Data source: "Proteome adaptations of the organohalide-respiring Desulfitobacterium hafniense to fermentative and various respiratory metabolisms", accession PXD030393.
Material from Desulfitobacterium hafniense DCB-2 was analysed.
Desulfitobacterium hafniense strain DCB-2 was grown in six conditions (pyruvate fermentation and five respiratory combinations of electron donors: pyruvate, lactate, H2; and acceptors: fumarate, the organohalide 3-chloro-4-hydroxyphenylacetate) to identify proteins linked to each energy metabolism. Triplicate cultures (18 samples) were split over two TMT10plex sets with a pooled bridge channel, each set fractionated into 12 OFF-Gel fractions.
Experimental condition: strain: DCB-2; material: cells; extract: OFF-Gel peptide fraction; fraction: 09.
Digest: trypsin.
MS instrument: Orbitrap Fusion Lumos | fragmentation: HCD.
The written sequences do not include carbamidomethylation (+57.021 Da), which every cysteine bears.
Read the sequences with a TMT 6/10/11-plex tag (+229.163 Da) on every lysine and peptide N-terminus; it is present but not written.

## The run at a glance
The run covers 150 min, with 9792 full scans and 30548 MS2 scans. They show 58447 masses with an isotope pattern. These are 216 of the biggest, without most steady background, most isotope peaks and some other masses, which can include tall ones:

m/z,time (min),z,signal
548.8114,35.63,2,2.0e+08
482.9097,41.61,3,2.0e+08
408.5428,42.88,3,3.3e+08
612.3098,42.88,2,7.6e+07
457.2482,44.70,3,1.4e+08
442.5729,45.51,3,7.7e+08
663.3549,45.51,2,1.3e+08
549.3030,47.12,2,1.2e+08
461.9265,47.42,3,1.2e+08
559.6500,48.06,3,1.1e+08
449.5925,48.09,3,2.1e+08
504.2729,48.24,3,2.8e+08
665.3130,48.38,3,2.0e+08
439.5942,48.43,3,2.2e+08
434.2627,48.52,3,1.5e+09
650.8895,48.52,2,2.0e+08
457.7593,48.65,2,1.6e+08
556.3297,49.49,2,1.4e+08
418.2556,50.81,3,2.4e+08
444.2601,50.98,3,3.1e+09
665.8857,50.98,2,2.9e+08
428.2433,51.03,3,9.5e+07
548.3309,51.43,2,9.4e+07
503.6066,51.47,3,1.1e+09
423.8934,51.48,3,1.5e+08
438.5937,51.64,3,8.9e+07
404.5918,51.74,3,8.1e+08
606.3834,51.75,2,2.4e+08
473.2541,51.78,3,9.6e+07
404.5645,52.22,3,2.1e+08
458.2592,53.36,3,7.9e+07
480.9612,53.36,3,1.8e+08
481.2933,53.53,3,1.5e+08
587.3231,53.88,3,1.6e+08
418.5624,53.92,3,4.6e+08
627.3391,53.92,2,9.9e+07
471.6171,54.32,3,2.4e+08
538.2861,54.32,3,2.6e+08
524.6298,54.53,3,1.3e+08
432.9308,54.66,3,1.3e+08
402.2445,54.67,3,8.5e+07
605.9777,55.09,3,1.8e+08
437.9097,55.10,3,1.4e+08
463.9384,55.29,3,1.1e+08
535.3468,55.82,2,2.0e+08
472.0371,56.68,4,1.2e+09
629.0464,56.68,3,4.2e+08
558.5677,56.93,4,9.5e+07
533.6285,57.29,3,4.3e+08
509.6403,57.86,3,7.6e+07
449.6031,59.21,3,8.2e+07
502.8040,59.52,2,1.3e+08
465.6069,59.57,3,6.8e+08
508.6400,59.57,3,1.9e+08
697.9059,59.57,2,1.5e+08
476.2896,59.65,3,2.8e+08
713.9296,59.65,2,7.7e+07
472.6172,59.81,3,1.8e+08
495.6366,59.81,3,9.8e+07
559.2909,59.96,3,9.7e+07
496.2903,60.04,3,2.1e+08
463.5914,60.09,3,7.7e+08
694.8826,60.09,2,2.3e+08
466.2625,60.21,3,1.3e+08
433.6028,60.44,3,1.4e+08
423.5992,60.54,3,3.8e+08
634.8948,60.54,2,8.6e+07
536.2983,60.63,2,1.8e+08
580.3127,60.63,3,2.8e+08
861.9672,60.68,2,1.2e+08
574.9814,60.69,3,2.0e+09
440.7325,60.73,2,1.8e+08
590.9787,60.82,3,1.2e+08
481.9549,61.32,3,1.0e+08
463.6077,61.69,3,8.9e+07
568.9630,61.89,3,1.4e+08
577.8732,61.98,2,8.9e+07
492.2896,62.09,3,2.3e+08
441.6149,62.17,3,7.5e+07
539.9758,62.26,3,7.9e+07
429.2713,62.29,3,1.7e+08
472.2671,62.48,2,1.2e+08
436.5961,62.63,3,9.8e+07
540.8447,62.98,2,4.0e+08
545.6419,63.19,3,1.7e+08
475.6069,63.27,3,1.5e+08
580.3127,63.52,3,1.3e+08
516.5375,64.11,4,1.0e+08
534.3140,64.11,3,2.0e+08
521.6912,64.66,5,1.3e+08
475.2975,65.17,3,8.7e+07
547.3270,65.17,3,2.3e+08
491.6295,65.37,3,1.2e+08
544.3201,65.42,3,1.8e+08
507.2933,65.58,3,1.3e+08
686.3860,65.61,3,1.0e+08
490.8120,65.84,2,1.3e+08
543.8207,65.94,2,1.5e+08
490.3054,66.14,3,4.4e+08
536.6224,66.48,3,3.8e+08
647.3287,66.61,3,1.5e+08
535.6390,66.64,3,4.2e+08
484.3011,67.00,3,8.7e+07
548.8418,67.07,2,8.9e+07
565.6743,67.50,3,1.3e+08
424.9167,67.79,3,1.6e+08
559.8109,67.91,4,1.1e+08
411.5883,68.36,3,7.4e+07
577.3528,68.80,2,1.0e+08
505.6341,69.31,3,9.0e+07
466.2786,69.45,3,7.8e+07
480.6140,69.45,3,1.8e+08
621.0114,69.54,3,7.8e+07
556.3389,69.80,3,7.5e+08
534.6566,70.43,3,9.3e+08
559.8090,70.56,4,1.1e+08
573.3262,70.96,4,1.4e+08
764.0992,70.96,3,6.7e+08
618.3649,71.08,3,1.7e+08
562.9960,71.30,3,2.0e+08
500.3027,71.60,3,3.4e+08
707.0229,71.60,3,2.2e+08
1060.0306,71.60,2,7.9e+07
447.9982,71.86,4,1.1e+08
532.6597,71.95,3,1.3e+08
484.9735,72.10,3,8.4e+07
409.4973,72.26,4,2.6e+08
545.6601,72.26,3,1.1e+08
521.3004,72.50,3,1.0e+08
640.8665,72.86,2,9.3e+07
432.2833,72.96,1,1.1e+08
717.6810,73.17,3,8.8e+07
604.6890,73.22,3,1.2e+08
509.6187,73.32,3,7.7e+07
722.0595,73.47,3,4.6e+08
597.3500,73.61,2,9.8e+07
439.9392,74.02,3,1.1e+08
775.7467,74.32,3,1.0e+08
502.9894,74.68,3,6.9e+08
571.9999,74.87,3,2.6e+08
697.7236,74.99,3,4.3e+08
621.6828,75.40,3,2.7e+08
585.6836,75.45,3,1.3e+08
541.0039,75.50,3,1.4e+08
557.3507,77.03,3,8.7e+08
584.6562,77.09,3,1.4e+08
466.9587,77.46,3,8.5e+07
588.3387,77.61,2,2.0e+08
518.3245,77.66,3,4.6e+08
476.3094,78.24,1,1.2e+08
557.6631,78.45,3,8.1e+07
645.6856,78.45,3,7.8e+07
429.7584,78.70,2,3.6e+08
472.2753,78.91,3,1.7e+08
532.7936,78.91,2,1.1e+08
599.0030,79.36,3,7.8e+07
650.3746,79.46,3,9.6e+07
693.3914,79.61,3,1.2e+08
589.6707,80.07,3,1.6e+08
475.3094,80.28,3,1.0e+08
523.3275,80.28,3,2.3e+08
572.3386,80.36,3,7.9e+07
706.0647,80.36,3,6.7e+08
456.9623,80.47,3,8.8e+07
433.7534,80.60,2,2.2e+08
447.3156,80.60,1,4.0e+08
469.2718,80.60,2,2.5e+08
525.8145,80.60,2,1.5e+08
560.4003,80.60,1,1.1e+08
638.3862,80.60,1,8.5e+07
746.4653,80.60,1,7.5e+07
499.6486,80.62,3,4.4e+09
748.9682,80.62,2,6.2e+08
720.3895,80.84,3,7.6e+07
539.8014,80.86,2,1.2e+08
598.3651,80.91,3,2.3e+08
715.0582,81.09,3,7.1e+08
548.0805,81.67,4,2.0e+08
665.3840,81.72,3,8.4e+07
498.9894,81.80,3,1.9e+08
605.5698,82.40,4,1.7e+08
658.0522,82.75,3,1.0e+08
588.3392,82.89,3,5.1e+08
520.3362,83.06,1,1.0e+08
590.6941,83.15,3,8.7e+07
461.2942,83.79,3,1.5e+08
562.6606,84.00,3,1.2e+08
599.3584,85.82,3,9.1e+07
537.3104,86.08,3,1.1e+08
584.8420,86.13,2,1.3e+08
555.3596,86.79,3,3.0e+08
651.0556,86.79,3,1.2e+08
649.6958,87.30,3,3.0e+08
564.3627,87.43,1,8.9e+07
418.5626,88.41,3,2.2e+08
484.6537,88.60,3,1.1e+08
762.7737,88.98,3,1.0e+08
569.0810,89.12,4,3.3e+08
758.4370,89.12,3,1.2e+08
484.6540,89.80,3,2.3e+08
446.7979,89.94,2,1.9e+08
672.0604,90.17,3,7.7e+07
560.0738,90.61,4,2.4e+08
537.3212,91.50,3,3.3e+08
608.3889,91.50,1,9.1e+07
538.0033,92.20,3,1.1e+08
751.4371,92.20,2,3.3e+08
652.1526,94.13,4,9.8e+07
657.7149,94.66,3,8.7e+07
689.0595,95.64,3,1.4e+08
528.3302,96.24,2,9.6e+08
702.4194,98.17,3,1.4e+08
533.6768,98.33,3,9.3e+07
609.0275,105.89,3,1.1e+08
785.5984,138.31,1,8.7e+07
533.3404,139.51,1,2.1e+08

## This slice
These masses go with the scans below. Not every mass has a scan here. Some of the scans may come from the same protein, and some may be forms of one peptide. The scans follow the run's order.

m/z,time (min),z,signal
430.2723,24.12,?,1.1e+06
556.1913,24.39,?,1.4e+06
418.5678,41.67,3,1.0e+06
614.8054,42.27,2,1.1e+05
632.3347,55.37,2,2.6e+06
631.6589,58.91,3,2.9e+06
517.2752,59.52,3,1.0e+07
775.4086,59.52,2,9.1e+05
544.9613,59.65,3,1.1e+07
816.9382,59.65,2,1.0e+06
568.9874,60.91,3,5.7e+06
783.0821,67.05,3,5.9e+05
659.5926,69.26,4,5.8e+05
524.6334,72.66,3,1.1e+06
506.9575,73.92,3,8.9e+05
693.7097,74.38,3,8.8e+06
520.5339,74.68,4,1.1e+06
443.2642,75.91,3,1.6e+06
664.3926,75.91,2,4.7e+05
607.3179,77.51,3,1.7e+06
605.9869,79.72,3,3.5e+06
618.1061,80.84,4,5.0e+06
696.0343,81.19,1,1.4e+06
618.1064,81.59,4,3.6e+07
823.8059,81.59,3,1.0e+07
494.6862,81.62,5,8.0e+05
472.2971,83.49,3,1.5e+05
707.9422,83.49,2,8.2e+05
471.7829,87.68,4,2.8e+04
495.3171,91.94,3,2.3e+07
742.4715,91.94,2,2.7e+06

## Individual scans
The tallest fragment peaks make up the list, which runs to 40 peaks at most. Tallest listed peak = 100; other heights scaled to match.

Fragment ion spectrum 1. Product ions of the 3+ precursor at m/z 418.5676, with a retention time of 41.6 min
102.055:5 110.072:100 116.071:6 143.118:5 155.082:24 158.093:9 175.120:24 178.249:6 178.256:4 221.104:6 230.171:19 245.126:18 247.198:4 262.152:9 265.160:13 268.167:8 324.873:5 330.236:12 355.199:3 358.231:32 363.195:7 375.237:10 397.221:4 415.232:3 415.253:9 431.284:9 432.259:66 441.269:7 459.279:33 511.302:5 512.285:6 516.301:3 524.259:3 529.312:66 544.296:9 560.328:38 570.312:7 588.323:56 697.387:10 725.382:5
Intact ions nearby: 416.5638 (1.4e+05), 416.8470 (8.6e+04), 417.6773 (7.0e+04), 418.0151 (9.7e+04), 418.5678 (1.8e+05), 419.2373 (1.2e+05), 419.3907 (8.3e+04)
Ranking:
1. GEIHINGER: outside chance, 30%
Protein: ABC transporter related (Dhaf_3794, B8FRQ0), if the peptide is right
Peaks accounted for:
mz,ion
102.055,imm(E)
110.072,imm(H)
158.093,y1-NH3
175.120,y1
230.171,intact tag
363.195,y6^2
511.302,b3-H2O
529.312,b3
725.382,y6

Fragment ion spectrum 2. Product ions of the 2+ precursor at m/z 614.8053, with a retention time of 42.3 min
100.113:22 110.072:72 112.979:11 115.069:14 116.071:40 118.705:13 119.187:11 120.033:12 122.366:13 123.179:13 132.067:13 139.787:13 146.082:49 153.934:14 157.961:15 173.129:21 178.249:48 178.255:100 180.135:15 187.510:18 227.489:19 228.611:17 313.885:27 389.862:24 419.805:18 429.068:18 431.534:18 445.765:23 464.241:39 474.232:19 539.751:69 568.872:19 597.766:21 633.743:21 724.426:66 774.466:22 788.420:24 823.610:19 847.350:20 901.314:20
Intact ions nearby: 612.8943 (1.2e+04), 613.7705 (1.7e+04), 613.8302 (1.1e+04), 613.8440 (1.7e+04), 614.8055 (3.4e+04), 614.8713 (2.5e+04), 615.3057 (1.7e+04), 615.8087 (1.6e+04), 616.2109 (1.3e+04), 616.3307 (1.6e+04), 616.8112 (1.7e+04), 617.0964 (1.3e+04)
Ranking: unknown

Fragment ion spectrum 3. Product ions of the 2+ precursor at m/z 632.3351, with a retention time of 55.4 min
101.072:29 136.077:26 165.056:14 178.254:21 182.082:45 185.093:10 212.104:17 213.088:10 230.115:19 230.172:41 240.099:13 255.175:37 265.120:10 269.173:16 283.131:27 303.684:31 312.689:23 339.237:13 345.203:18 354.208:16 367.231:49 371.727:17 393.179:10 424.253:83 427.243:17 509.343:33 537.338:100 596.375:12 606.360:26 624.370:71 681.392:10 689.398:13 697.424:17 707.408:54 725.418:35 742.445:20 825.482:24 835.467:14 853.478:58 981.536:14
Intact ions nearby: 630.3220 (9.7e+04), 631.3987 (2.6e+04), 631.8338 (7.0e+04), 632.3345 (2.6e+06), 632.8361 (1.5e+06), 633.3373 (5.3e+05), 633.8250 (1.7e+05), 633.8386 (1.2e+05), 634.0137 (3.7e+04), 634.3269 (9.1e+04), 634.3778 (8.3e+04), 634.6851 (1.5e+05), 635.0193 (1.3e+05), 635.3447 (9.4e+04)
Ranking:
1. HGLSTQQTY: secure, 99%
Protein: Aldo/keto reductase (Dhaf_2587, B8FVA5)
Peaks accounted for:
mz,ion
101.072,imm(Q)
136.077,imm(Y)
182.082,y1
212.104,int. TQ-H2O
230.115,int. TQ
230.172,intact tag
265.120,y2-H2O
283.131,y2
303.684,b4-H2O^2
312.689,b4^2
339.237,a1
354.208,b5-H2O^2
367.231,b1
393.179,y3-H2O
424.253,b2
427.243,b6^2
509.343,a3
537.338,b3
596.375,a4
606.360,b4-H2O
624.370,b4
697.424,a5
707.408,b5-H2O
725.418,b5
825.482,a6
835.467,b6-H2O
853.478,b6
981.536,b7

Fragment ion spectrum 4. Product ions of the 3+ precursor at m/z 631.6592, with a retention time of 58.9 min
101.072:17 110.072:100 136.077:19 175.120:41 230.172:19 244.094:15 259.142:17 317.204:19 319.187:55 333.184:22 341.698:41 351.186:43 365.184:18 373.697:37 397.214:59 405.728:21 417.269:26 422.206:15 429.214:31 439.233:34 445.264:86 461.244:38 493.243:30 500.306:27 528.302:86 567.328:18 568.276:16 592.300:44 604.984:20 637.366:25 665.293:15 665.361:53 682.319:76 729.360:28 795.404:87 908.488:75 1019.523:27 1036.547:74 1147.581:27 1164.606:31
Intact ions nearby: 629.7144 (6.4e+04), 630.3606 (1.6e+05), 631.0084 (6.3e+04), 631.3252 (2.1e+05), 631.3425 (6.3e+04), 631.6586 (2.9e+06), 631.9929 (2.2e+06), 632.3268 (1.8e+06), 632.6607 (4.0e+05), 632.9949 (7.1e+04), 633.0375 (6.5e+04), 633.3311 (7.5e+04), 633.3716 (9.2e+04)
Ranking:
1. SQM[Oxidation]HQQLINEYTR: secure, 99%
Protein: Uncharacterized protein (Dhaf_0865, B8FX42)
Peaks accounted for:
mz,ion
101.072,imm(Q)
110.072,imm(H)
136.077,imm(Y)
175.120,y1
230.172,intact tag
244.094,int. NE
259.142,y2-NH3
317.204,b1
365.184,b4^2
417.269,a2
422.206,y3-NH3
429.214,b5^2
439.233,y3
445.264,b2
493.243,b6^2
528.302,b3-CH4SO
568.276,y4
592.300,b3
665.293,y5-NH3
665.361,b4-CH4SO
682.319,y5
729.360,b4
795.404,y6
908.488,y7
1019.523,y8-NH3
1036.547,y8
1147.581,y9-NH3
1164.606,y9

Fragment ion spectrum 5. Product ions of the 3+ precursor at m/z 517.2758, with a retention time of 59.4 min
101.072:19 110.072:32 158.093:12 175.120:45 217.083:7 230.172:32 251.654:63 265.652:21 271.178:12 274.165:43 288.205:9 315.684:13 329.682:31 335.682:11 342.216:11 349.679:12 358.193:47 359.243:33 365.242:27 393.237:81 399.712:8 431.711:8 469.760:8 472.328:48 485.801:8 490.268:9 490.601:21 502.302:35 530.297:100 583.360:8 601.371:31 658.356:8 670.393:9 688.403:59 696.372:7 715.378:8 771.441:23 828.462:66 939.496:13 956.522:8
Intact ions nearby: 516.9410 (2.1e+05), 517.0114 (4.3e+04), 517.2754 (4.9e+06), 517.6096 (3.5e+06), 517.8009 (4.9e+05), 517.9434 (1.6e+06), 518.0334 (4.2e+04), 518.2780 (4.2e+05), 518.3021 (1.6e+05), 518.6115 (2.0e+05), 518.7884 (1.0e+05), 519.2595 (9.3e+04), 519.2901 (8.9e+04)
Ranking:
1. YHQGM[Oxidation]SEIALR: secure, 99%
Protein: Aldo/keto reductase (Dhaf_2587, B8FVA5)
Peaks accounted for:
mz,ion
101.072,imm(Q)
110.072,imm(H)
158.093,y1-NH3
175.120,y1
217.083,int. SE
230.172,intact tag
265.652,b2^2
271.178,y2-NH3
288.205,y2
329.682,b3^2
342.216,y3-NH3
349.679,b4-NH3^2
358.193,b4^2
359.243,y3
365.242,a1
393.237,b1
431.711,b5^2
472.328,y4
502.302,a2
530.297,b2
583.360,y5-H2O
601.371,y5
658.356,b3
670.393,y6-H2O
688.403,y6
715.378,b4
771.441,y7-CH4SO
828.462,y8-CH4SO
956.522,y9-CH4SO

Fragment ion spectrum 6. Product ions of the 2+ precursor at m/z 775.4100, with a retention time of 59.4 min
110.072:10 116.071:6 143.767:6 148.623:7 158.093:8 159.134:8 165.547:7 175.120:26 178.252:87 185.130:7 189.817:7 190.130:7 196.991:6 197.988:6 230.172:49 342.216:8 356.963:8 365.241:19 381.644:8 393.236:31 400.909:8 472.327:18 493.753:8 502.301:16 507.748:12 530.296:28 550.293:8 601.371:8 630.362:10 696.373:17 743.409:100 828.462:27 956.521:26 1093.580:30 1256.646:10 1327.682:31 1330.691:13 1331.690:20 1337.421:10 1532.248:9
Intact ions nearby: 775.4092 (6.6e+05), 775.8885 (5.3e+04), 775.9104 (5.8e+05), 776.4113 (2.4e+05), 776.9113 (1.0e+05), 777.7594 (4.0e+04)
The same neutral mass as scan 5, in a different charge state and at about the same time. The peaks in common include that scan's b1, b2, y1, y4 and y5.
Ranking:
1. YHQGM[Oxidation]SEIALR: secure, 99%
Protein: Aldo/keto reductase (Dhaf_2587, B8FVA5)
Peaks accounted for:
mz,ion
110.072,imm(H)
158.093,y1-NH3
175.120,y1
230.172,intact tag
342.216,y3-NH3
365.241,a1
393.236,b1
472.327,y4
502.301,a2
530.296,b2
601.371,y5
630.362,a3
743.409,precursor-CH4SO^2
828.462,y8-CH4SO
956.521,y9-CH4SO
1093.580,y10-CH4SO

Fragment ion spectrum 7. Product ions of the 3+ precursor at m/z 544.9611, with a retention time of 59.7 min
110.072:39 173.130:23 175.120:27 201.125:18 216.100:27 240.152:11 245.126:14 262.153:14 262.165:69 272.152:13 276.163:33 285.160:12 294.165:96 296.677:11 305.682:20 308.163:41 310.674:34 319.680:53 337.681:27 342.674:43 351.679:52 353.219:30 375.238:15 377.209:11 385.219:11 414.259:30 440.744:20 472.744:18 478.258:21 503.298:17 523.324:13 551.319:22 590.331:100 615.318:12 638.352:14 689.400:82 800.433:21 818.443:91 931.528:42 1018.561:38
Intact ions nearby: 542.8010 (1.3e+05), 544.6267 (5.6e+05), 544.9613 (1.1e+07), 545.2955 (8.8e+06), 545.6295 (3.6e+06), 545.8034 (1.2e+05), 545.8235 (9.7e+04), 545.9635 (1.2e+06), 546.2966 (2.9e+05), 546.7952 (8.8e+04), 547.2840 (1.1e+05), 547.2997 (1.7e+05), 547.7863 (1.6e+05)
Ranking:
1. M[Oxidation]THSLEVSQISR: secure, 99%
Protein: Deoxyguanosinetriphosphate triphosphohydrolase (Dhaf_4219, B8FTY4)
Peaks accounted for:
mz,ion
110.072,imm(H)
173.130,int. SL-CO
175.120,y1
201.125,int. SL
216.100,int. SQ
245.126,y2-NH3
262.153,y2
308.163,b3^2
342.674,b4-H2O^2
351.679,b4^2
375.238,y3
377.209,b1
414.259,b2-CH4SO
472.744,b6^2
478.258,b2
503.298,y4
551.319,b3-CH4SO
590.331,y5
615.318,b3
638.352,b4-CH4SO
689.400,y6
800.433,y7-H2O
818.443,y7
931.528,y8
1018.561,y9

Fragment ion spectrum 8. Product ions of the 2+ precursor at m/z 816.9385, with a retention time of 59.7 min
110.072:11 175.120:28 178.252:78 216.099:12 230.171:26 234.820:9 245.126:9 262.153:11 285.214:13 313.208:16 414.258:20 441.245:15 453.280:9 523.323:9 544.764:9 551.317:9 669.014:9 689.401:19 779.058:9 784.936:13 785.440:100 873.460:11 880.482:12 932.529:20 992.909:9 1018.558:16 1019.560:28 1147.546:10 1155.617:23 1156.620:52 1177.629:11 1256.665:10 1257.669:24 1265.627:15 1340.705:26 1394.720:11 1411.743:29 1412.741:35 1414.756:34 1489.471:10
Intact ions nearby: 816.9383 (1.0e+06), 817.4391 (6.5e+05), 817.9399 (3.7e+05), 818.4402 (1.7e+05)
Same neutral mass as scan 7, in a different charge state and at about the same time. Recurring here: scan 7's y1, y2, y6 and y9.
Ranking:
1. M[Oxidation]THSLEVSQISR: secure, 99%
Protein: Deoxyguanosinetriphosphate triphosphohydrolase (Dhaf_4219, B8FTY4)
Peaks accounted for:
mz,ion
110.072,imm(H)
175.120,y1
230.171,intact tag
245.126,y2-NH3
262.153,y2
414.258,b2-CH4SO
551.317,b3-CH4SO
689.401,y6
784.936,precursor-CH4SO^2
880.482,b6-CH4SO
1018.558,y9
1155.617,y10
1256.665,y11

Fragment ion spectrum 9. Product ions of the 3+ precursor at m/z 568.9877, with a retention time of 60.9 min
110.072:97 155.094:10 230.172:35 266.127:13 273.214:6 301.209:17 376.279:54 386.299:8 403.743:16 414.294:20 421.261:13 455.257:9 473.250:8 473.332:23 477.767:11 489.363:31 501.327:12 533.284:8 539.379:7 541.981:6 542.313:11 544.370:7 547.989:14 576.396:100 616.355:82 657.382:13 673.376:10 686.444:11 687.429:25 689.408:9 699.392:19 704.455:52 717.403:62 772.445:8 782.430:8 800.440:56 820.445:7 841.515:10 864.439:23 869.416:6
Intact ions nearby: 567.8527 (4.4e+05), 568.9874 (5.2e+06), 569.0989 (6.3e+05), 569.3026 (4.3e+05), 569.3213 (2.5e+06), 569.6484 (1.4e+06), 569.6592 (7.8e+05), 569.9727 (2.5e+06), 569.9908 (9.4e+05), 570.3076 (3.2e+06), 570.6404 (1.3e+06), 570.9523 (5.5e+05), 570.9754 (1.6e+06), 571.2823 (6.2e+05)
Ranking:
1. AISDTM[Oxidation]HQSLK: secure, 99%
Protein: GntR domain protein (Dhaf_3405, B8FPJ1)
Peaks accounted for:
mz,ion
110.072,imm(H)
230.172,intact tag
266.127,int. HQ
273.214,a1
301.209,b1
376.279,y1
386.299,a2
414.294,b2
421.261,y5^2
473.332,a3
489.363,y2
501.327,b3
576.396,y3
616.355,b4
686.444,y4-H2O
687.429,y4-NH3
689.408,a5
699.392,b5-H2O
704.455,y4
717.403,b5
800.440,b6-CH4SO
841.515,y5
864.439,b6

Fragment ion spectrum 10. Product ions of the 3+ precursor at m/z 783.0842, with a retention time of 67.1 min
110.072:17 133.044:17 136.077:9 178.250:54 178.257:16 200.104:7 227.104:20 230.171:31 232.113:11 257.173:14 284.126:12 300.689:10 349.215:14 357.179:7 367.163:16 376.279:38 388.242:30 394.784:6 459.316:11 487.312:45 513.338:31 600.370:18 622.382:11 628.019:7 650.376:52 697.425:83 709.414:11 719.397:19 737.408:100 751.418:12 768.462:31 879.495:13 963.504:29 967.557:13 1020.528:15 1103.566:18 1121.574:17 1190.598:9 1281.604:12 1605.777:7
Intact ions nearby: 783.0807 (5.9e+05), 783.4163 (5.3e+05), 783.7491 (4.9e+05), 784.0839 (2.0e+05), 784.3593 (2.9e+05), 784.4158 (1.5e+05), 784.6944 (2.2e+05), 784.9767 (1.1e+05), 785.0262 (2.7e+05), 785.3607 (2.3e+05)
Ranking:
1. SAVYSPEGTCVAQAPSHK: secure, 99%
Protein: Nitrilase/cyanide hydratase and apolipoprotein N-acyltransferase (Dhaf_1800, B8FQF6)
Peaks accounted for:
mz,ion
110.072,imm(H)
133.044,imm(C(cam))
136.077,imm(Y)
200.104,int. AQ
227.104,int. PE
230.171,intact tag
257.173,y2^2
284.126,int. PEG
300.689,y3^2
349.215,y4^2
376.279,y1
388.242,b2
459.316,a3
487.312,b3
513.338,y2
600.370,y3
622.382,a4
650.376,b4
697.425,y4
709.414,a5
719.397,b5-H2O
737.408,b5
768.462,y5
879.495,y6-NH3
963.504,b7
967.557,y7
1020.528,b8
1103.566,b9-H2O
1121.574,b9
1281.604,b10

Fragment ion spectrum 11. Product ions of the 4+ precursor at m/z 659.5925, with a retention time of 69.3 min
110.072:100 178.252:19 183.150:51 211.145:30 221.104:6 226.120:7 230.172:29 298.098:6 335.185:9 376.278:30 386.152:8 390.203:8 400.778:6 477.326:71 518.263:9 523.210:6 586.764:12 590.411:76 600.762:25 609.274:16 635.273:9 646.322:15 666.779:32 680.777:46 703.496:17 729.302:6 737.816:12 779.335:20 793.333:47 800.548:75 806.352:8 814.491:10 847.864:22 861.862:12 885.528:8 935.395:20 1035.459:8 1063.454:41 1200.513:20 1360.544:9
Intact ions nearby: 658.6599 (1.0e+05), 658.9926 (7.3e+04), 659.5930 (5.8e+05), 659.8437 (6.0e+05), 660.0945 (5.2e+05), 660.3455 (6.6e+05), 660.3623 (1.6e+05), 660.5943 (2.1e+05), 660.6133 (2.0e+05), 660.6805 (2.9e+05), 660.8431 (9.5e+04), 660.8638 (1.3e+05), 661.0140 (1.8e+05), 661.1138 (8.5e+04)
Ranking:
1. CQQCEQHCPQHIPIITK: secure, 99%
Protein: Aldo/keto reductase (Dhaf_2587, B8FVA5)
Peaks accounted for:
mz,ion
110.072,imm(H)
183.150,int. IP-CO
211.145,int. IP
226.120,int. PQ
230.172,intact tag
298.098,int. HC
376.278,y1
386.152,int. CPQ
390.203,b1
400.778,y5^2
477.326,y2
518.263,b2
523.210,int. QHCP
590.411,y3
600.762,b7^2
646.322,b3
680.777,b8^2
703.496,y4
729.302,b9^2
793.333,b10^2
800.548,y5
806.352,b4
861.862,b11^2
935.395,b5
1035.459,a6
1063.454,b6
1200.513,b7
1360.544,b8

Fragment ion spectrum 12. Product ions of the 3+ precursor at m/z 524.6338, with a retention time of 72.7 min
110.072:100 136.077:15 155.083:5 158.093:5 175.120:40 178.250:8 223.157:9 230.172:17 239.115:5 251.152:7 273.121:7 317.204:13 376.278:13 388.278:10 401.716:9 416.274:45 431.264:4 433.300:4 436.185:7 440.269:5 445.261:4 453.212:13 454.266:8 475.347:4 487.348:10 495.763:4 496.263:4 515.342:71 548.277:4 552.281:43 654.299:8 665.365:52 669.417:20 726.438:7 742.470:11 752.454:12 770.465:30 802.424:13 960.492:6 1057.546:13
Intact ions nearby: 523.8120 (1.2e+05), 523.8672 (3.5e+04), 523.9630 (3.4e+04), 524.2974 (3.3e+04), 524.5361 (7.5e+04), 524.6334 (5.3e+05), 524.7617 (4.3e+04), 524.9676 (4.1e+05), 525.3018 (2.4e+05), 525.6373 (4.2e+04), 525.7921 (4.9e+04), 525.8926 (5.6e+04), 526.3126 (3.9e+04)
Ranking:
1. SVVPGTHLVYDR: secure, 99%
Protein: Nitrilase/cyanide hydratase and apolipoprotein N-acyltransferase (Dhaf_1800, B8FQF6)
Peaks accounted for:
mz,ion
110.072,imm(H)
136.077,imm(Y)
155.083,int. PG
158.093,y1-NH3
175.120,y1
223.157,int. HL-CO
230.172,intact tag
239.115,int. TH
251.152,int. HL
273.121,y2-NH3
317.204,b1
388.278,a2
401.716,y6^2
416.274,b2
436.185,y3-NH3
445.261,b7-H2O^2
453.212,y3
454.266,b7^2
487.348,a3
515.342,b3
552.281,y4
665.365,y5
669.417,b5
742.470,a6
752.454,b6-H2O
770.465,b6
802.424,y6
960.492,y8
1057.546,y9

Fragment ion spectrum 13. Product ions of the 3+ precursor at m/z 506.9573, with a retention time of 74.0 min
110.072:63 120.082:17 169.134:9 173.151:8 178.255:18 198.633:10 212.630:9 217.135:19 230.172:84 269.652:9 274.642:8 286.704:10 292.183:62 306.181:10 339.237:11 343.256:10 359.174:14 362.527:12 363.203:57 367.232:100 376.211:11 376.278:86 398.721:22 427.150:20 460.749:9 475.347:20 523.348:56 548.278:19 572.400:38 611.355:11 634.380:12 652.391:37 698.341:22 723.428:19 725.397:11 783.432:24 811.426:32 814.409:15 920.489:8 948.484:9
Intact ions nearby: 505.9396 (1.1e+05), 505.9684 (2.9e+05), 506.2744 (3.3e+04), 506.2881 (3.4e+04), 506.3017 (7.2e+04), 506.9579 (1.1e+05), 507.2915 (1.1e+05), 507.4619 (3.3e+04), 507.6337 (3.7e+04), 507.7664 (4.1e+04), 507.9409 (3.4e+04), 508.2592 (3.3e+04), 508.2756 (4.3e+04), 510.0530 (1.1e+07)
Ranking:
1. HPFNAAEFK: secure, 99%
Protein: DUF1468 domain-containing protein (Dhaf_1974, B8FR99)
Peaks accounted for:
mz,ion
110.072,imm(H)
120.082,imm(F)
230.172,intact tag
306.181,b3^2
339.237,a1
359.174,int. PFN
363.203,b4^2
367.232,b1
376.278,y1
398.721,b5^2
523.348,y2
611.355,b3
634.380,y3-H2O
652.391,y3
723.428,y4
725.397,b4

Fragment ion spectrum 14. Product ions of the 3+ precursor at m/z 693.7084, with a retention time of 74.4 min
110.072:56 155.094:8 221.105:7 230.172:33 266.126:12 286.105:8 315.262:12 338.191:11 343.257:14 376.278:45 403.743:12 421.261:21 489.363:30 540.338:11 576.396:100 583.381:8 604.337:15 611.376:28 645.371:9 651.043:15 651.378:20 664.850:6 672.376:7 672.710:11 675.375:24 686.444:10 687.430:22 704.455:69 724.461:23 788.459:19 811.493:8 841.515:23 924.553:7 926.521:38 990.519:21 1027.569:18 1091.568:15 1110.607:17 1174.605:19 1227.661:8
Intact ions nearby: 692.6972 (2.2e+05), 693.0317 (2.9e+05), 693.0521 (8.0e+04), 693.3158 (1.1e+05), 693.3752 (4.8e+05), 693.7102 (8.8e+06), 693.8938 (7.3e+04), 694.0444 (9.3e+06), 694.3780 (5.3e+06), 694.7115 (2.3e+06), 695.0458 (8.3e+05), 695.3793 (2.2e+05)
Compared with scan 9, the neutral mass is about 374.16 Da heavier. Recurring here: scan 9's y1, y2, y3, y4, y5 and y5^2. Shifted by that mass: that scan's b1 to 675.375 (b4 here), b2 to 788.459 (b5 here), b4 to 990.519 (b7 here), b5 to 1091.568 (b8 here).
Ranking:
1. LM[Oxidation]NAISDTM[Oxidation]HQSLK: secure, 99%
Protein: GntR domain protein (Dhaf_3405, B8FPJ1)
Peaks accounted for:
mz,ion
110.072,imm(H)
230.172,intact tag
266.126,int. HQ
315.262,a1
343.257,b1
376.278,y1
421.261,y5^2
489.363,y2
540.338,b3-CH4SO
576.396,y3
604.337,b3
611.376,b4-CH4SO
672.376,precursor-CH4SO^3
672.710,precursor-CH4SO^3 isotope
675.375,b4
686.444,y4-H2O
687.430,y4-NH3
704.455,y4
724.461,b5-CH4SO
788.459,b5
811.493,b6-CH4SO
841.515,y5
924.553,y6-CH4SO
926.521,b7-CH4SO
990.519,b7
1027.569,b8-CH4SO
1091.568,b8
1174.605,b9-CH4SO
1227.661,y9-CH4SO

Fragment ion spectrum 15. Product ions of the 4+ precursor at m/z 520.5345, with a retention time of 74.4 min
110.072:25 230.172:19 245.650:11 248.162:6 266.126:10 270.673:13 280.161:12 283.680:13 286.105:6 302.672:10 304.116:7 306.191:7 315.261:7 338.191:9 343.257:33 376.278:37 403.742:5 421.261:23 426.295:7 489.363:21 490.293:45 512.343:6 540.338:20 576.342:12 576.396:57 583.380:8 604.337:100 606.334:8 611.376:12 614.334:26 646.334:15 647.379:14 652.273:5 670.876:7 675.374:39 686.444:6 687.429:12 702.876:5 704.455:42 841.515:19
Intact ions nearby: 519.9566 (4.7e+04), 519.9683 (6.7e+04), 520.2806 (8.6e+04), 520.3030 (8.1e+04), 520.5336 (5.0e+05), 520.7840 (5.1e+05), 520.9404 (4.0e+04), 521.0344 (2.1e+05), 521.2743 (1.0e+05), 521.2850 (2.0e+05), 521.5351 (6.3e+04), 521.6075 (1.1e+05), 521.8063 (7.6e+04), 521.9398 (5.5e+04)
The same neutral mass as scan 14, at another charge and at about the same time. The peaks in common include that scan's b3, b4, y1, y2, y3, y4, y5 and y5^2.
Ranking:
1. LM[Oxidation]NAISDTM[Oxidation]HQSLK: secure, 99%
Protein: GntR domain protein (Dhaf_3405, B8FPJ1)
Peaks accounted for:
mz,ion
110.072,imm(H)
230.172,intact tag
266.126,int. HQ
286.105,int. SDT-H2O
304.116,int. SDT
315.261,a1
343.257,b1
376.278,y1
421.261,y5^2
426.295,b2-CH4SO
489.363,y2
490.293,b2
540.338,b3-CH4SO
576.342,a3
576.396,y3
604.337,b3
611.376,b4-CH4SO
614.334,y9-CH4SO^2
646.334,y9^2
647.379,a4
670.876,y10-CH4SO^2
675.374,b4
686.444,y4-H2O
687.429,y4-NH3
702.876,y10^2
704.455,y4
841.515,y5

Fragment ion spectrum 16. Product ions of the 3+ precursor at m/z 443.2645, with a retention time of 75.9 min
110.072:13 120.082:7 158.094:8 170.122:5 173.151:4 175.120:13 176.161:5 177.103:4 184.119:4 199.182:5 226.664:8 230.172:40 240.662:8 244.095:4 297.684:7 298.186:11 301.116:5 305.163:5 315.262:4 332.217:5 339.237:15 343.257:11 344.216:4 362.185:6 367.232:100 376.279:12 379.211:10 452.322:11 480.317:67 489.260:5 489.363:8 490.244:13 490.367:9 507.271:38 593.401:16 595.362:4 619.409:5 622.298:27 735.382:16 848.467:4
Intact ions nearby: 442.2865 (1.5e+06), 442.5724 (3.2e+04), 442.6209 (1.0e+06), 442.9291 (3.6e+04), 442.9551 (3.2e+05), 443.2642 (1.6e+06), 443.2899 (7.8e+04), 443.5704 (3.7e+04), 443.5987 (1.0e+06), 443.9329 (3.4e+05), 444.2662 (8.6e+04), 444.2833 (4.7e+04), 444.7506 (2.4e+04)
Ranking:
1. HILIDQGFR: secure, 99%
Protein: Beta-lactamase (Dhaf_2881, B8FXI5)
Peaks accounted for:
mz,ion
110.072,imm(H)
120.082,imm(F)
158.094,y1-NH3
175.120,y1
184.119,b1^2
230.172,intact tag
240.662,b2^2
244.095,int. DQ
301.116,int. DQG
305.163,y2-NH3
339.237,a1
362.185,y3-NH3
367.232,b1
379.211,y3
452.322,a2
480.317,b2
489.260,y4-H2O
490.244,y4-NH3
507.271,y4
593.401,b3
622.298,y5
735.382,y6
848.467,y7

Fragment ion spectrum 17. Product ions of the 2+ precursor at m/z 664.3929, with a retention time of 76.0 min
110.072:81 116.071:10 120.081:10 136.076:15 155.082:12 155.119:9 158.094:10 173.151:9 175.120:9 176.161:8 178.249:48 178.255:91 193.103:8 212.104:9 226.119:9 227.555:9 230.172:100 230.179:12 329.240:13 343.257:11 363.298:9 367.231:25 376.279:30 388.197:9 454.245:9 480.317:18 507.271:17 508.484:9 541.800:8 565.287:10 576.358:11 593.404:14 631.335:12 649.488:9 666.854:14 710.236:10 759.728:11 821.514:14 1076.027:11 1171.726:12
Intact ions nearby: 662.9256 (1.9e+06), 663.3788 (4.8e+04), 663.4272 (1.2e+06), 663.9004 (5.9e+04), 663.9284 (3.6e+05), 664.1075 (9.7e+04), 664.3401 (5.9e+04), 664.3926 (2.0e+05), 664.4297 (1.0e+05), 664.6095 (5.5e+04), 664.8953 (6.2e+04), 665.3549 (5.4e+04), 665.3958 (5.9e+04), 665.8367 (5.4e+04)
Same neutral mass as scan 16, in a different charge state and at about the same time. Recurring here: that scan's b1, b2, b3, y1 and y4.
Ranking:
1. HILIDQGFR: probable, 95%
Protein: Beta-lactamase (Dhaf_2881, B8FXI5)
Peaks accounted for:
mz,ion
110.072,imm(H)
120.081,imm(F)
158.094,y1-NH3
175.120,y1
230.172,intact tag
367.231,b1
480.317,b2
507.271,y4
593.404,b3
821.514,b5

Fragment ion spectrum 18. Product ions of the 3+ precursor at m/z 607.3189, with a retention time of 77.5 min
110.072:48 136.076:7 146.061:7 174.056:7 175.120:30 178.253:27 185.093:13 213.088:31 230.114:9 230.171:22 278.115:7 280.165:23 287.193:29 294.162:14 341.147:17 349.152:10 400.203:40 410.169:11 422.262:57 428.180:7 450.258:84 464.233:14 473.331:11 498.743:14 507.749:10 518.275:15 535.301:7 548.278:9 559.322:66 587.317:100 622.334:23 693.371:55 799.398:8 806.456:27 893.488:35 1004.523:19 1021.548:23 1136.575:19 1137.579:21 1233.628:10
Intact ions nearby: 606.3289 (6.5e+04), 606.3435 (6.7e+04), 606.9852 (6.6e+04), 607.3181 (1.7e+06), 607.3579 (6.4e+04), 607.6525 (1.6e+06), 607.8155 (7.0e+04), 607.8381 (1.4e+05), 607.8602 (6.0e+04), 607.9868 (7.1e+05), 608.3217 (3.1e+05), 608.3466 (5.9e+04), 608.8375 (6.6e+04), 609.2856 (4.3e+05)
Ranking:
1. GYHPDQSIASW[Trp->Kynurenin]AVR: probable, 85%
Protein: Aldo/keto reductase (Dhaf_2587, B8FVA5)
Peaks accounted for:
mz,ion
110.072,imm(H)
136.076,imm(Y)
175.120,y1
185.093,int. PD-CO
213.088,int. PD
230.171,intact tag
278.115,int. SW[Trp->Kynurenin]
287.193,b1
294.162,b3^2
341.147,int. PDQ
349.152,int. ASW[Trp->Kynurenin]
400.203,b5^2
422.262,a2
428.180,int. PDQS
450.258,b2
464.233,b6^2
498.743,b7-H2O^2
507.749,b7^2
518.275,y4-NH3
535.301,y4
559.322,a3
587.317,b3
622.334,y5
693.371,y6
799.398,b5
806.456,y7
893.488,y8
1004.523,y9-NH3
1021.548,y9
1136.575,y10
1137.579,y10 isotope
1233.628,y11

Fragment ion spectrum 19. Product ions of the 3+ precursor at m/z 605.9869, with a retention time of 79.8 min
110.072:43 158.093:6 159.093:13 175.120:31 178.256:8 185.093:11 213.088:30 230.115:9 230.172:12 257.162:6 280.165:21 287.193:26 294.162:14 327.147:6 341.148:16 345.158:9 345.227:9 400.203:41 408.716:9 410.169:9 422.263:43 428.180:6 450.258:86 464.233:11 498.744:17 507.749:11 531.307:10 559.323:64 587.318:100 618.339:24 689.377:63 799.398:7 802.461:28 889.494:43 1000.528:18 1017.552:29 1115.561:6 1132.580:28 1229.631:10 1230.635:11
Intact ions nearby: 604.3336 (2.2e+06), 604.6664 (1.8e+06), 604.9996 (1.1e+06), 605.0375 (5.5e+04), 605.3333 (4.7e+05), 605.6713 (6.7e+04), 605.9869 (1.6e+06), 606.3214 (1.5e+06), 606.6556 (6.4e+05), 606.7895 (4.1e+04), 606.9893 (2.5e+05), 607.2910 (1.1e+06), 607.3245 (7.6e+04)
Relative to scan 18, the neutral mass is about 4.00 Da lighter. Recurring here: that scan's b2, b3, b3^2, b5, b5^2, b6^2, b7^2 and y1. Moved by the same mass: that scan's y4 to 531.307, y5 to 618.339, y6 to 689.377, y7 to 802.461, y8 to 889.494.
Ranking:
1. GYHPDQSIASWAVR: secure, 99%
Protein: Aldo/keto reductase (Dhaf_2587, B8FVA5)
Peaks accounted for:
mz,ion
110.072,imm(H)
158.093,y1-NH3
159.093,imm(W)
175.120,y1
185.093,int. PD-CO
213.088,int. PD
230.172,intact tag
257.162,y2-NH3
287.193,b1
294.162,b3^2
327.147,int. ASW-H2O
341.148,int. PDQ
345.158,int. ASW
345.227,y3
400.203,b5^2
422.263,a2
428.180,int. PDQS
450.258,b2
464.233,b6^2
498.744,b7-H2O^2
507.749,b7^2
531.307,y4
559.323,a3
587.318,b3
618.339,y5
689.377,y6
799.398,b5
802.461,y7
889.494,y8
1000.528,y9-NH3
1017.552,y9
1115.561,y10-NH3
1132.580,y10
1229.631,y11
1230.635,y11 isotope

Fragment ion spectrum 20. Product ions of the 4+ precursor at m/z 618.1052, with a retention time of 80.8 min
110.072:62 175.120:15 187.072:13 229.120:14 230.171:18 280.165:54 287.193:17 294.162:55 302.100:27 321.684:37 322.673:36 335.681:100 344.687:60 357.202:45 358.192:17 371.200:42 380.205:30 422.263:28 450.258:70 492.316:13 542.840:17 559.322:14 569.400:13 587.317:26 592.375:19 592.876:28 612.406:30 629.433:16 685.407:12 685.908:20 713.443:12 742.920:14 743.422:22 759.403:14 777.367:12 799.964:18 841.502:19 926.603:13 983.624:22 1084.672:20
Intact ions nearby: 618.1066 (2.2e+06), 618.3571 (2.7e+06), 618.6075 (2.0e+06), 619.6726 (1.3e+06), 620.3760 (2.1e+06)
Ranking:
1. RGYHTAILDADVTGPSIPK: uncertain, 60%
Protein: Iron-sulfur cluster carrier protein (Dhaf_1985, B8FRB0), if the peptide is right
Peaks accounted for:
mz,ion
110.072,imm(H)
230.171,intact tag
743.422,b4

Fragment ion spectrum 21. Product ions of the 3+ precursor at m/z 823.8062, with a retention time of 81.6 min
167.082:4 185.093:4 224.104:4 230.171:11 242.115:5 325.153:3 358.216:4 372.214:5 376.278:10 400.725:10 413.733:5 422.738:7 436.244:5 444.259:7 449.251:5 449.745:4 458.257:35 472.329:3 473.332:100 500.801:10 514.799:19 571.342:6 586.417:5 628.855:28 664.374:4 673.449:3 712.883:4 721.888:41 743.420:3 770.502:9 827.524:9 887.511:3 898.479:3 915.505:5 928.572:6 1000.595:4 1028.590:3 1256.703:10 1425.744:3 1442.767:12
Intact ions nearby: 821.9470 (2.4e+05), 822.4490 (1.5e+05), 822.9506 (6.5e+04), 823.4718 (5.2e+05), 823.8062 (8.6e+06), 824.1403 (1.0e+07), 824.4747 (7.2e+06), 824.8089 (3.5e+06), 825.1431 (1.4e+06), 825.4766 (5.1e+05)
Ranking:
1. RGYHTAILDADVTGPSIPK: secure, 99%
Protein: Iron-sulfur cluster carrier protein (Dhaf_1985, B8FRB0)
Peaks accounted for:
mz,ion
167.082,int. PS-H2O
185.093,int. PS
224.104,int. GPS-H2O
230.171,intact tag
242.115,int. GPS
372.214,b4^2
376.278,y1
413.733,b5-H2O^2
422.738,b5^2
449.251,b6-H2O^2
449.745,b6-NH3^2
458.257,b6^2
473.332,y2
514.799,b7^2
571.342,b8^2
586.417,y3
628.855,b9^2
664.374,b10^2
673.449,y4
712.883,b11-H2O^2
721.888,b11^2
743.420,b4
770.502,y5
827.524,y6
887.511,a6
898.479,b6-NH3
915.505,b6
928.572,y7
1000.595,a7
1028.590,b7
1256.703,b9
1425.744,b11-NH3
1442.767,b11

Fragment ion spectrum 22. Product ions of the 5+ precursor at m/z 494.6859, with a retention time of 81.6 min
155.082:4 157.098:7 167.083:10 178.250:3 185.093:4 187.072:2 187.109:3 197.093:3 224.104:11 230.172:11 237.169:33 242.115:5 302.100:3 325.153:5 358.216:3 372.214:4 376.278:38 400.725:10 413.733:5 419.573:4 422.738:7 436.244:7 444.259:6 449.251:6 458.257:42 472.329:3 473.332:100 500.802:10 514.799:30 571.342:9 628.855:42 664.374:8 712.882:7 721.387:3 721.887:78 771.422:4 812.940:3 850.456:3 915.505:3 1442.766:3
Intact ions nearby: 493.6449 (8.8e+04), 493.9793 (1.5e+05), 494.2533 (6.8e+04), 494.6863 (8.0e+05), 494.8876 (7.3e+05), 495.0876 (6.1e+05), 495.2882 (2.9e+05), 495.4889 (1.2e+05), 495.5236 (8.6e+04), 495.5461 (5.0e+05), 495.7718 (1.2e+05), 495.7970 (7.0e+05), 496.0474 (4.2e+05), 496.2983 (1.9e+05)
Same neutral mass as scan 21, at another charge and at about the same time. Shared peaks include scan 21's b7^2, b8^2, b9^2, b10^2, b11, b11^2, y1 and y2.
Ranking:
1. RGYHTAILDADVTGPSIPK: secure, 99%
Protein: Iron-sulfur cluster carrier protein (Dhaf_1985, B8FRB0)
Peaks accounted for:
mz,ion
155.082,int. GP
157.098,int. PS-CO
167.083,int. PS-H2O
185.093,int. PS
187.072,int. DA
224.104,int. GPS-H2O
230.172,intact tag
237.169,y2^2
242.115,int. GPS
302.100,int. DAD
372.214,b4^2
376.278,y1
413.733,b5-H2O^2
419.573,b9^3
422.738,b5^2
449.251,b6-H2O^2
458.257,b6^2
473.332,y2
514.799,b7^2
571.342,b8^2
628.855,b9^2
664.374,b10^2
712.882,b11-H2O^2
721.887,b11^2
771.422,b12^2
812.940,b13-H2O^2
850.456,b14^2
915.505,b6
1442.766,b11

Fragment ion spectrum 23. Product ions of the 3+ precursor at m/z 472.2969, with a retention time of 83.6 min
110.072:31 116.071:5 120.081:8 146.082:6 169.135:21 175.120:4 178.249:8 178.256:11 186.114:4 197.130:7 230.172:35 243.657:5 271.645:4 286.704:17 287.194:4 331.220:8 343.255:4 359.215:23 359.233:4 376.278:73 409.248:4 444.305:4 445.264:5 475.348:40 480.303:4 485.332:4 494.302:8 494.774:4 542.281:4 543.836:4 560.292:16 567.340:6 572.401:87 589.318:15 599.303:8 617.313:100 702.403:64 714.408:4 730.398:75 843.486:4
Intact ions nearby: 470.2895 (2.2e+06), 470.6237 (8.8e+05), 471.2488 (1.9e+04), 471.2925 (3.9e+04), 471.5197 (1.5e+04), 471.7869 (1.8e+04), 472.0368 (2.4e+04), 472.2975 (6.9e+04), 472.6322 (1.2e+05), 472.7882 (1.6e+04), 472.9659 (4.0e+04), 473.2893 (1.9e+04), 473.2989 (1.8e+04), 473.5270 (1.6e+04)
Ranking:
1. GGESGLIPVK: secure, 99%
Protein: Iron-sulfur cluster carrier protein (Dhaf_1985, B8FRB0)
Peaks accounted for:
mz,ion
169.135,int. PV-CO
197.130,int. PV
230.172,intact tag
286.704,y3^2
287.194,b1
376.278,y1
445.264,a3
475.348,y2
542.281,b4-H2O
560.292,b4
572.401,y3
589.318,a5
599.303,b5-H2O
617.313,b5
702.403,a6
730.398,b6
843.486,b7

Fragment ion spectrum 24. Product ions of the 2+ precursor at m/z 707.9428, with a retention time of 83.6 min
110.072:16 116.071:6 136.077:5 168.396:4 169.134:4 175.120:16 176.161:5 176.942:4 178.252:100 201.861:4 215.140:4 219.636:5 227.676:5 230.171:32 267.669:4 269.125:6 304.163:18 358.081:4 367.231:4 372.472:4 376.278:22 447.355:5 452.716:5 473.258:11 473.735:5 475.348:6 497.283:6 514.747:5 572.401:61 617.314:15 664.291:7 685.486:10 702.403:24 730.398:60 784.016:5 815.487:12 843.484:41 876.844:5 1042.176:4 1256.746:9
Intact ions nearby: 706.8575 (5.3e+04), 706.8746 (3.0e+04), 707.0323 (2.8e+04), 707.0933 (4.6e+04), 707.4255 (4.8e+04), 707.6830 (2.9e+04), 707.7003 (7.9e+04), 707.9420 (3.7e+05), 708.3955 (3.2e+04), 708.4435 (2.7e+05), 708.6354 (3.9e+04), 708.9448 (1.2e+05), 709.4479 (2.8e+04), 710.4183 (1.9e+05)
The same neutral mass as scan 23, at another charge and at about the same time. Recurring here: that scan's b5, b6, b7, y1, y2 and y3.
Ranking:
1. GGESGLIPVK: secure, 99%
Protein: Iron-sulfur cluster carrier protein (Dhaf_1985, B8FRB0)
Peaks accounted for:
mz,ion
230.171,intact tag
376.278,y1
473.258,b3
475.348,y2
572.401,y3
617.314,b5
685.486,y4
702.403,a6
730.398,b6
815.487,a7
843.484,b7

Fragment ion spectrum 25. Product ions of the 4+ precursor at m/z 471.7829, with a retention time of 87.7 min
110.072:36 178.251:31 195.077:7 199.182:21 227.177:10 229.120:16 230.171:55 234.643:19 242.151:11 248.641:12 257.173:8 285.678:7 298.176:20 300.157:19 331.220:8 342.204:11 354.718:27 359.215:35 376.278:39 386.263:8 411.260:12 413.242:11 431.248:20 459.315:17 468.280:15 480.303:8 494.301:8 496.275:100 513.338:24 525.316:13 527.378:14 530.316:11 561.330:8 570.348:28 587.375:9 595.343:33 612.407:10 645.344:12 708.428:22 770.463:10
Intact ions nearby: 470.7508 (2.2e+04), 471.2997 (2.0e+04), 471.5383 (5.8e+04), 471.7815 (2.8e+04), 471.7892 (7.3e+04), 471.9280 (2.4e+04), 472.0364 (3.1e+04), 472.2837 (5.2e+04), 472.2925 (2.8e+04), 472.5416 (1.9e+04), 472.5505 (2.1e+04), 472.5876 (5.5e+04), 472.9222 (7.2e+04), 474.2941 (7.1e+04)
Ranking:
1. EHVLILDAIQM[Oxidation]K: probable, 95%
Protein: GntR domain protein (Dhaf_3405, B8FPJ1)
Peaks accounted for:
mz,ion
110.072,imm(H)
199.182,int. LI-CO
227.177,int. LI
229.120,int. LD
230.171,intact tag
242.151,int. IQ
248.641,b2^2
298.176,b3^2
300.157,int. LDA
331.220,a1
342.204,int. ILD
354.718,b4^2
359.215,b1
376.278,y1
411.260,b5^2
413.242,int. ILDA
459.315,y2-CH4SO
468.280,a2
496.275,b2
525.316,b7^2
587.375,y3-CH4SO
595.343,b3
708.428,b4

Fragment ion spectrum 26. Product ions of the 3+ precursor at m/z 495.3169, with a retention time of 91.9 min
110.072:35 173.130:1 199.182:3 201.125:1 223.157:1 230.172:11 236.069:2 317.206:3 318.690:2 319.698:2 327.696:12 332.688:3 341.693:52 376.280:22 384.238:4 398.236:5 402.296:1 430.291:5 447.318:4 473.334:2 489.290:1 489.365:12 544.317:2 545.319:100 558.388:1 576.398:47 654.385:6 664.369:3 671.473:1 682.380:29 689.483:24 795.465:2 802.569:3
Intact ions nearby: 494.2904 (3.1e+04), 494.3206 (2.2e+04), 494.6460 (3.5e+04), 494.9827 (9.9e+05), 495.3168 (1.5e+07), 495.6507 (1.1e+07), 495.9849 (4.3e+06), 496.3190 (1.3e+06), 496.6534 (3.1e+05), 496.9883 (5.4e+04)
Ranking:
1. SLDHLISLK: secure, 99%
Protein: Exonuclease RNase T and DNA polymerase III (Dhaf_2950, B8FYQ0)
Peaks accounted for:
mz,ion
110.072,imm(H)
173.130,int. IS-CO
201.125,int. IS
230.172,intact tag
317.206,b1
332.688,b4-H2O^2
341.693,b4^2
376.280,y1
398.236,b5^2
402.296,a2
430.291,b2
489.290,b7-H2O^2
489.365,y2
545.319,b3
558.388,y3-H2O
576.398,y3
654.385,a4
664.369,b4-H2O
671.473,y4-H2O
682.380,b4
689.483,y4
795.465,b5
802.569,y5

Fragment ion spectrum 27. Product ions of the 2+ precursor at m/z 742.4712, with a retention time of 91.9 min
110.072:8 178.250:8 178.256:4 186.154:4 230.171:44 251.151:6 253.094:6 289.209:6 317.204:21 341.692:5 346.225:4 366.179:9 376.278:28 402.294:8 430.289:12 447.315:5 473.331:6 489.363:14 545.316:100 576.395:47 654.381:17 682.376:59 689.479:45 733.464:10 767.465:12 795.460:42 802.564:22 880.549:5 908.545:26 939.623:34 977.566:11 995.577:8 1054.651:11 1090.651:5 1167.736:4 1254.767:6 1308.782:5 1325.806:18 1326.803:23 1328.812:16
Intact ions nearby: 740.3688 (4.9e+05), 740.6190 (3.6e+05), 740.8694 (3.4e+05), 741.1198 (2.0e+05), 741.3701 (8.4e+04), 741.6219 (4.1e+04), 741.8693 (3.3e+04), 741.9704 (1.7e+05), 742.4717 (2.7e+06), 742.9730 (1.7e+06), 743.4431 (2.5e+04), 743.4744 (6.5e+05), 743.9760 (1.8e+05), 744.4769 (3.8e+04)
Same neutral mass as scan 26, at another charge and at about the same time. The peaks in common include that scan's b4, b4^2, b5, y1, y2, y3, y4 and y5.
Ranking:
1. SLDHLISLK: secure, 99%
Protein: Exonuclease RNase T and DNA polymerase III (Dhaf_2950, B8FYQ0)
Peaks accounted for:
mz,ion
110.072,imm(H)
230.171,intact tag
251.151,int. HL
253.094,int. DH
289.209,a1
317.204,b1
341.692,b4^2
366.179,int. LDH
376.278,y1
402.294,a2
430.289,b2
489.363,y2
545.316,b3
576.395,y3
654.381,a4
682.376,b4
689.479,y4
733.464,precursor-H2O^2
767.465,a5
795.460,b5
802.564,y5
880.549,a6
908.545,b6
939.623,y6
977.566,b7-H2O
995.577,b7
1054.651,y7
1090.651,b8-H2O
1167.736,y8

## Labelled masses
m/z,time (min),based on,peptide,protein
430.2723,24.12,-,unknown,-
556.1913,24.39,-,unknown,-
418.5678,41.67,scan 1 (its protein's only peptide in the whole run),GEIHINGER (only a guess),"ABC transporter related (B8FRQ0), if the peptide is right (rests on one peptide)"
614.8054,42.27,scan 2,unknown,-
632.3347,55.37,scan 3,HGLSTQQTY,Aldo/keto reductase (B8FVA5)
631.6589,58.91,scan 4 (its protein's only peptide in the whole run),SQM[Oxidation]HQQLINEYTR,Uncharacterized protein (B8FX42) (rests on one peptide)
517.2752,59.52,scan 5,YHQGM[Oxidation]SEIALR,Aldo/keto reductase (B8FVA5)
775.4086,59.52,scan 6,YHQGM[Oxidation]SEIALR,Aldo/keto reductase (B8FVA5)
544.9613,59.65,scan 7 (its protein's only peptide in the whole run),M[Oxidation]THSLEVSQISR,Deoxyguanosinetriphosphate triphosphohydrolase (B8FTY4) (rests on one peptide)
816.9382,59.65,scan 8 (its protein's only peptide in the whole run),M[Oxidation]THSLEVSQISR,Deoxyguanosinetriphosphate triphosphohydrolase (B8FTY4) (rests on one peptide)
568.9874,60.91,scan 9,AISDTM[Oxidation]HQSLK,GntR domain protein (B8FPJ1)
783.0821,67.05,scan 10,SAVYSPEGTCVAQAPSHK,Nitrilase/cyanide hydratase and apolipoprotein N-acyltransferase (B8FQF6)
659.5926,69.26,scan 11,CQQCEQHCPQHIPIITK,Aldo/keto reductase (B8FVA5)
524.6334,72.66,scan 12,SVVPGTHLVYDR,Nitrilase/cyanide hydratase and apolipoprotein N-acyltransferase (B8FQF6)
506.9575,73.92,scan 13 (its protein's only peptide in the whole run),HPFNAAEFK,DUF1468 domain-containing protein (B8FR99) (rests on one peptide)
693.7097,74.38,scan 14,LM[Oxidation]NAISDTM[Oxidation]HQSLK,GntR domain protein (B8FPJ1)
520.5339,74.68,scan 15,LM[Oxidation]NAISDTM[Oxidation]HQSLK,GntR domain protein (B8FPJ1)
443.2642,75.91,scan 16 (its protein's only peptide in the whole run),HILIDQGFR,Beta-lactamase (B8FXI5) (rests on one peptide)
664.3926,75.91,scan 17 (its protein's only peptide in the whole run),HILIDQGFR,Beta-lactamase (B8FXI5) (rests on one peptide)
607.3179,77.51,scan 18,GYHPDQSIASW[Trp->Kynurenin]AVR,Aldo/keto reductase (B8FVA5)
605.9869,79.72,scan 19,GYHPDQSIASWAVR,Aldo/keto reductase (B8FVA5)
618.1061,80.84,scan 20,RGYHTAILDADVTGPSIPK (uncertain),"Iron-sulfur cluster carrier protein (B8FRB0), if the peptide is right"
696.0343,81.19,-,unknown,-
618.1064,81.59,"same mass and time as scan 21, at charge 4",RGYHTAILDADVTGPSIPK,Iron-sulfur cluster carrier protein (B8FRB0)
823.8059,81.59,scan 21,RGYHTAILDADVTGPSIPK,Iron-sulfur cluster carrier protein (B8FRB0)
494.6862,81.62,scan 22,RGYHTAILDADVTGPSIPK,Iron-sulfur cluster carrier protein (B8FRB0)
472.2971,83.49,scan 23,GGESGLIPVK,Iron-sulfur cluster carrier protein (B8FRB0)
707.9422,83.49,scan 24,GGESGLIPVK,Iron-sulfur cluster carrier protein (B8FRB0)
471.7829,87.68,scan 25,EHVLILDAIQM[Oxidation]K,GntR domain protein (B8FPJ1)
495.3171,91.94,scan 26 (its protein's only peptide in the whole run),SLDHLISLK,Exonuclease RNase T and DNA polymerase III (B8FYQ0) (rests on one peptide)
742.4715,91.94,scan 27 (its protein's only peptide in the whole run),SLDHLISLK,Exonuclease RNase T and DNA polymerase III (B8FYQ0) (rests on one peptide)

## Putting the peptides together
- Scans 3, 5, 6, 11, 18 and 19: 4 peptides of Aldo/keto reductase (Dhaf_2587, B8FVA5). These scans cover residues 48-58, 218-231, 317-325 and 342-358 of its 368 residues.
- Scans 9, 14, 15 and 25: 3 peptides of GntR domain protein (Dhaf_3405, B8FPJ1). These scans cover residues 167-180 and 199-210 of its 239 residues.
- Scans 10 and 12: 2 peptides of Nitrilase/cyanide hydratase and apolipoprotein N-acyltransferase (Dhaf_1800, B8FQF6). These scans cover residues 213-230 and 500-511 of its 523 residues.
- Scans 21, 22, 23 and 24: 2 peptides of Iron-sulfur cluster carrier protein (Dhaf_1985, B8FRB0). These scans cover residues 65-83 and 93-102 of its 282 residues. Scan 20 may belong here too.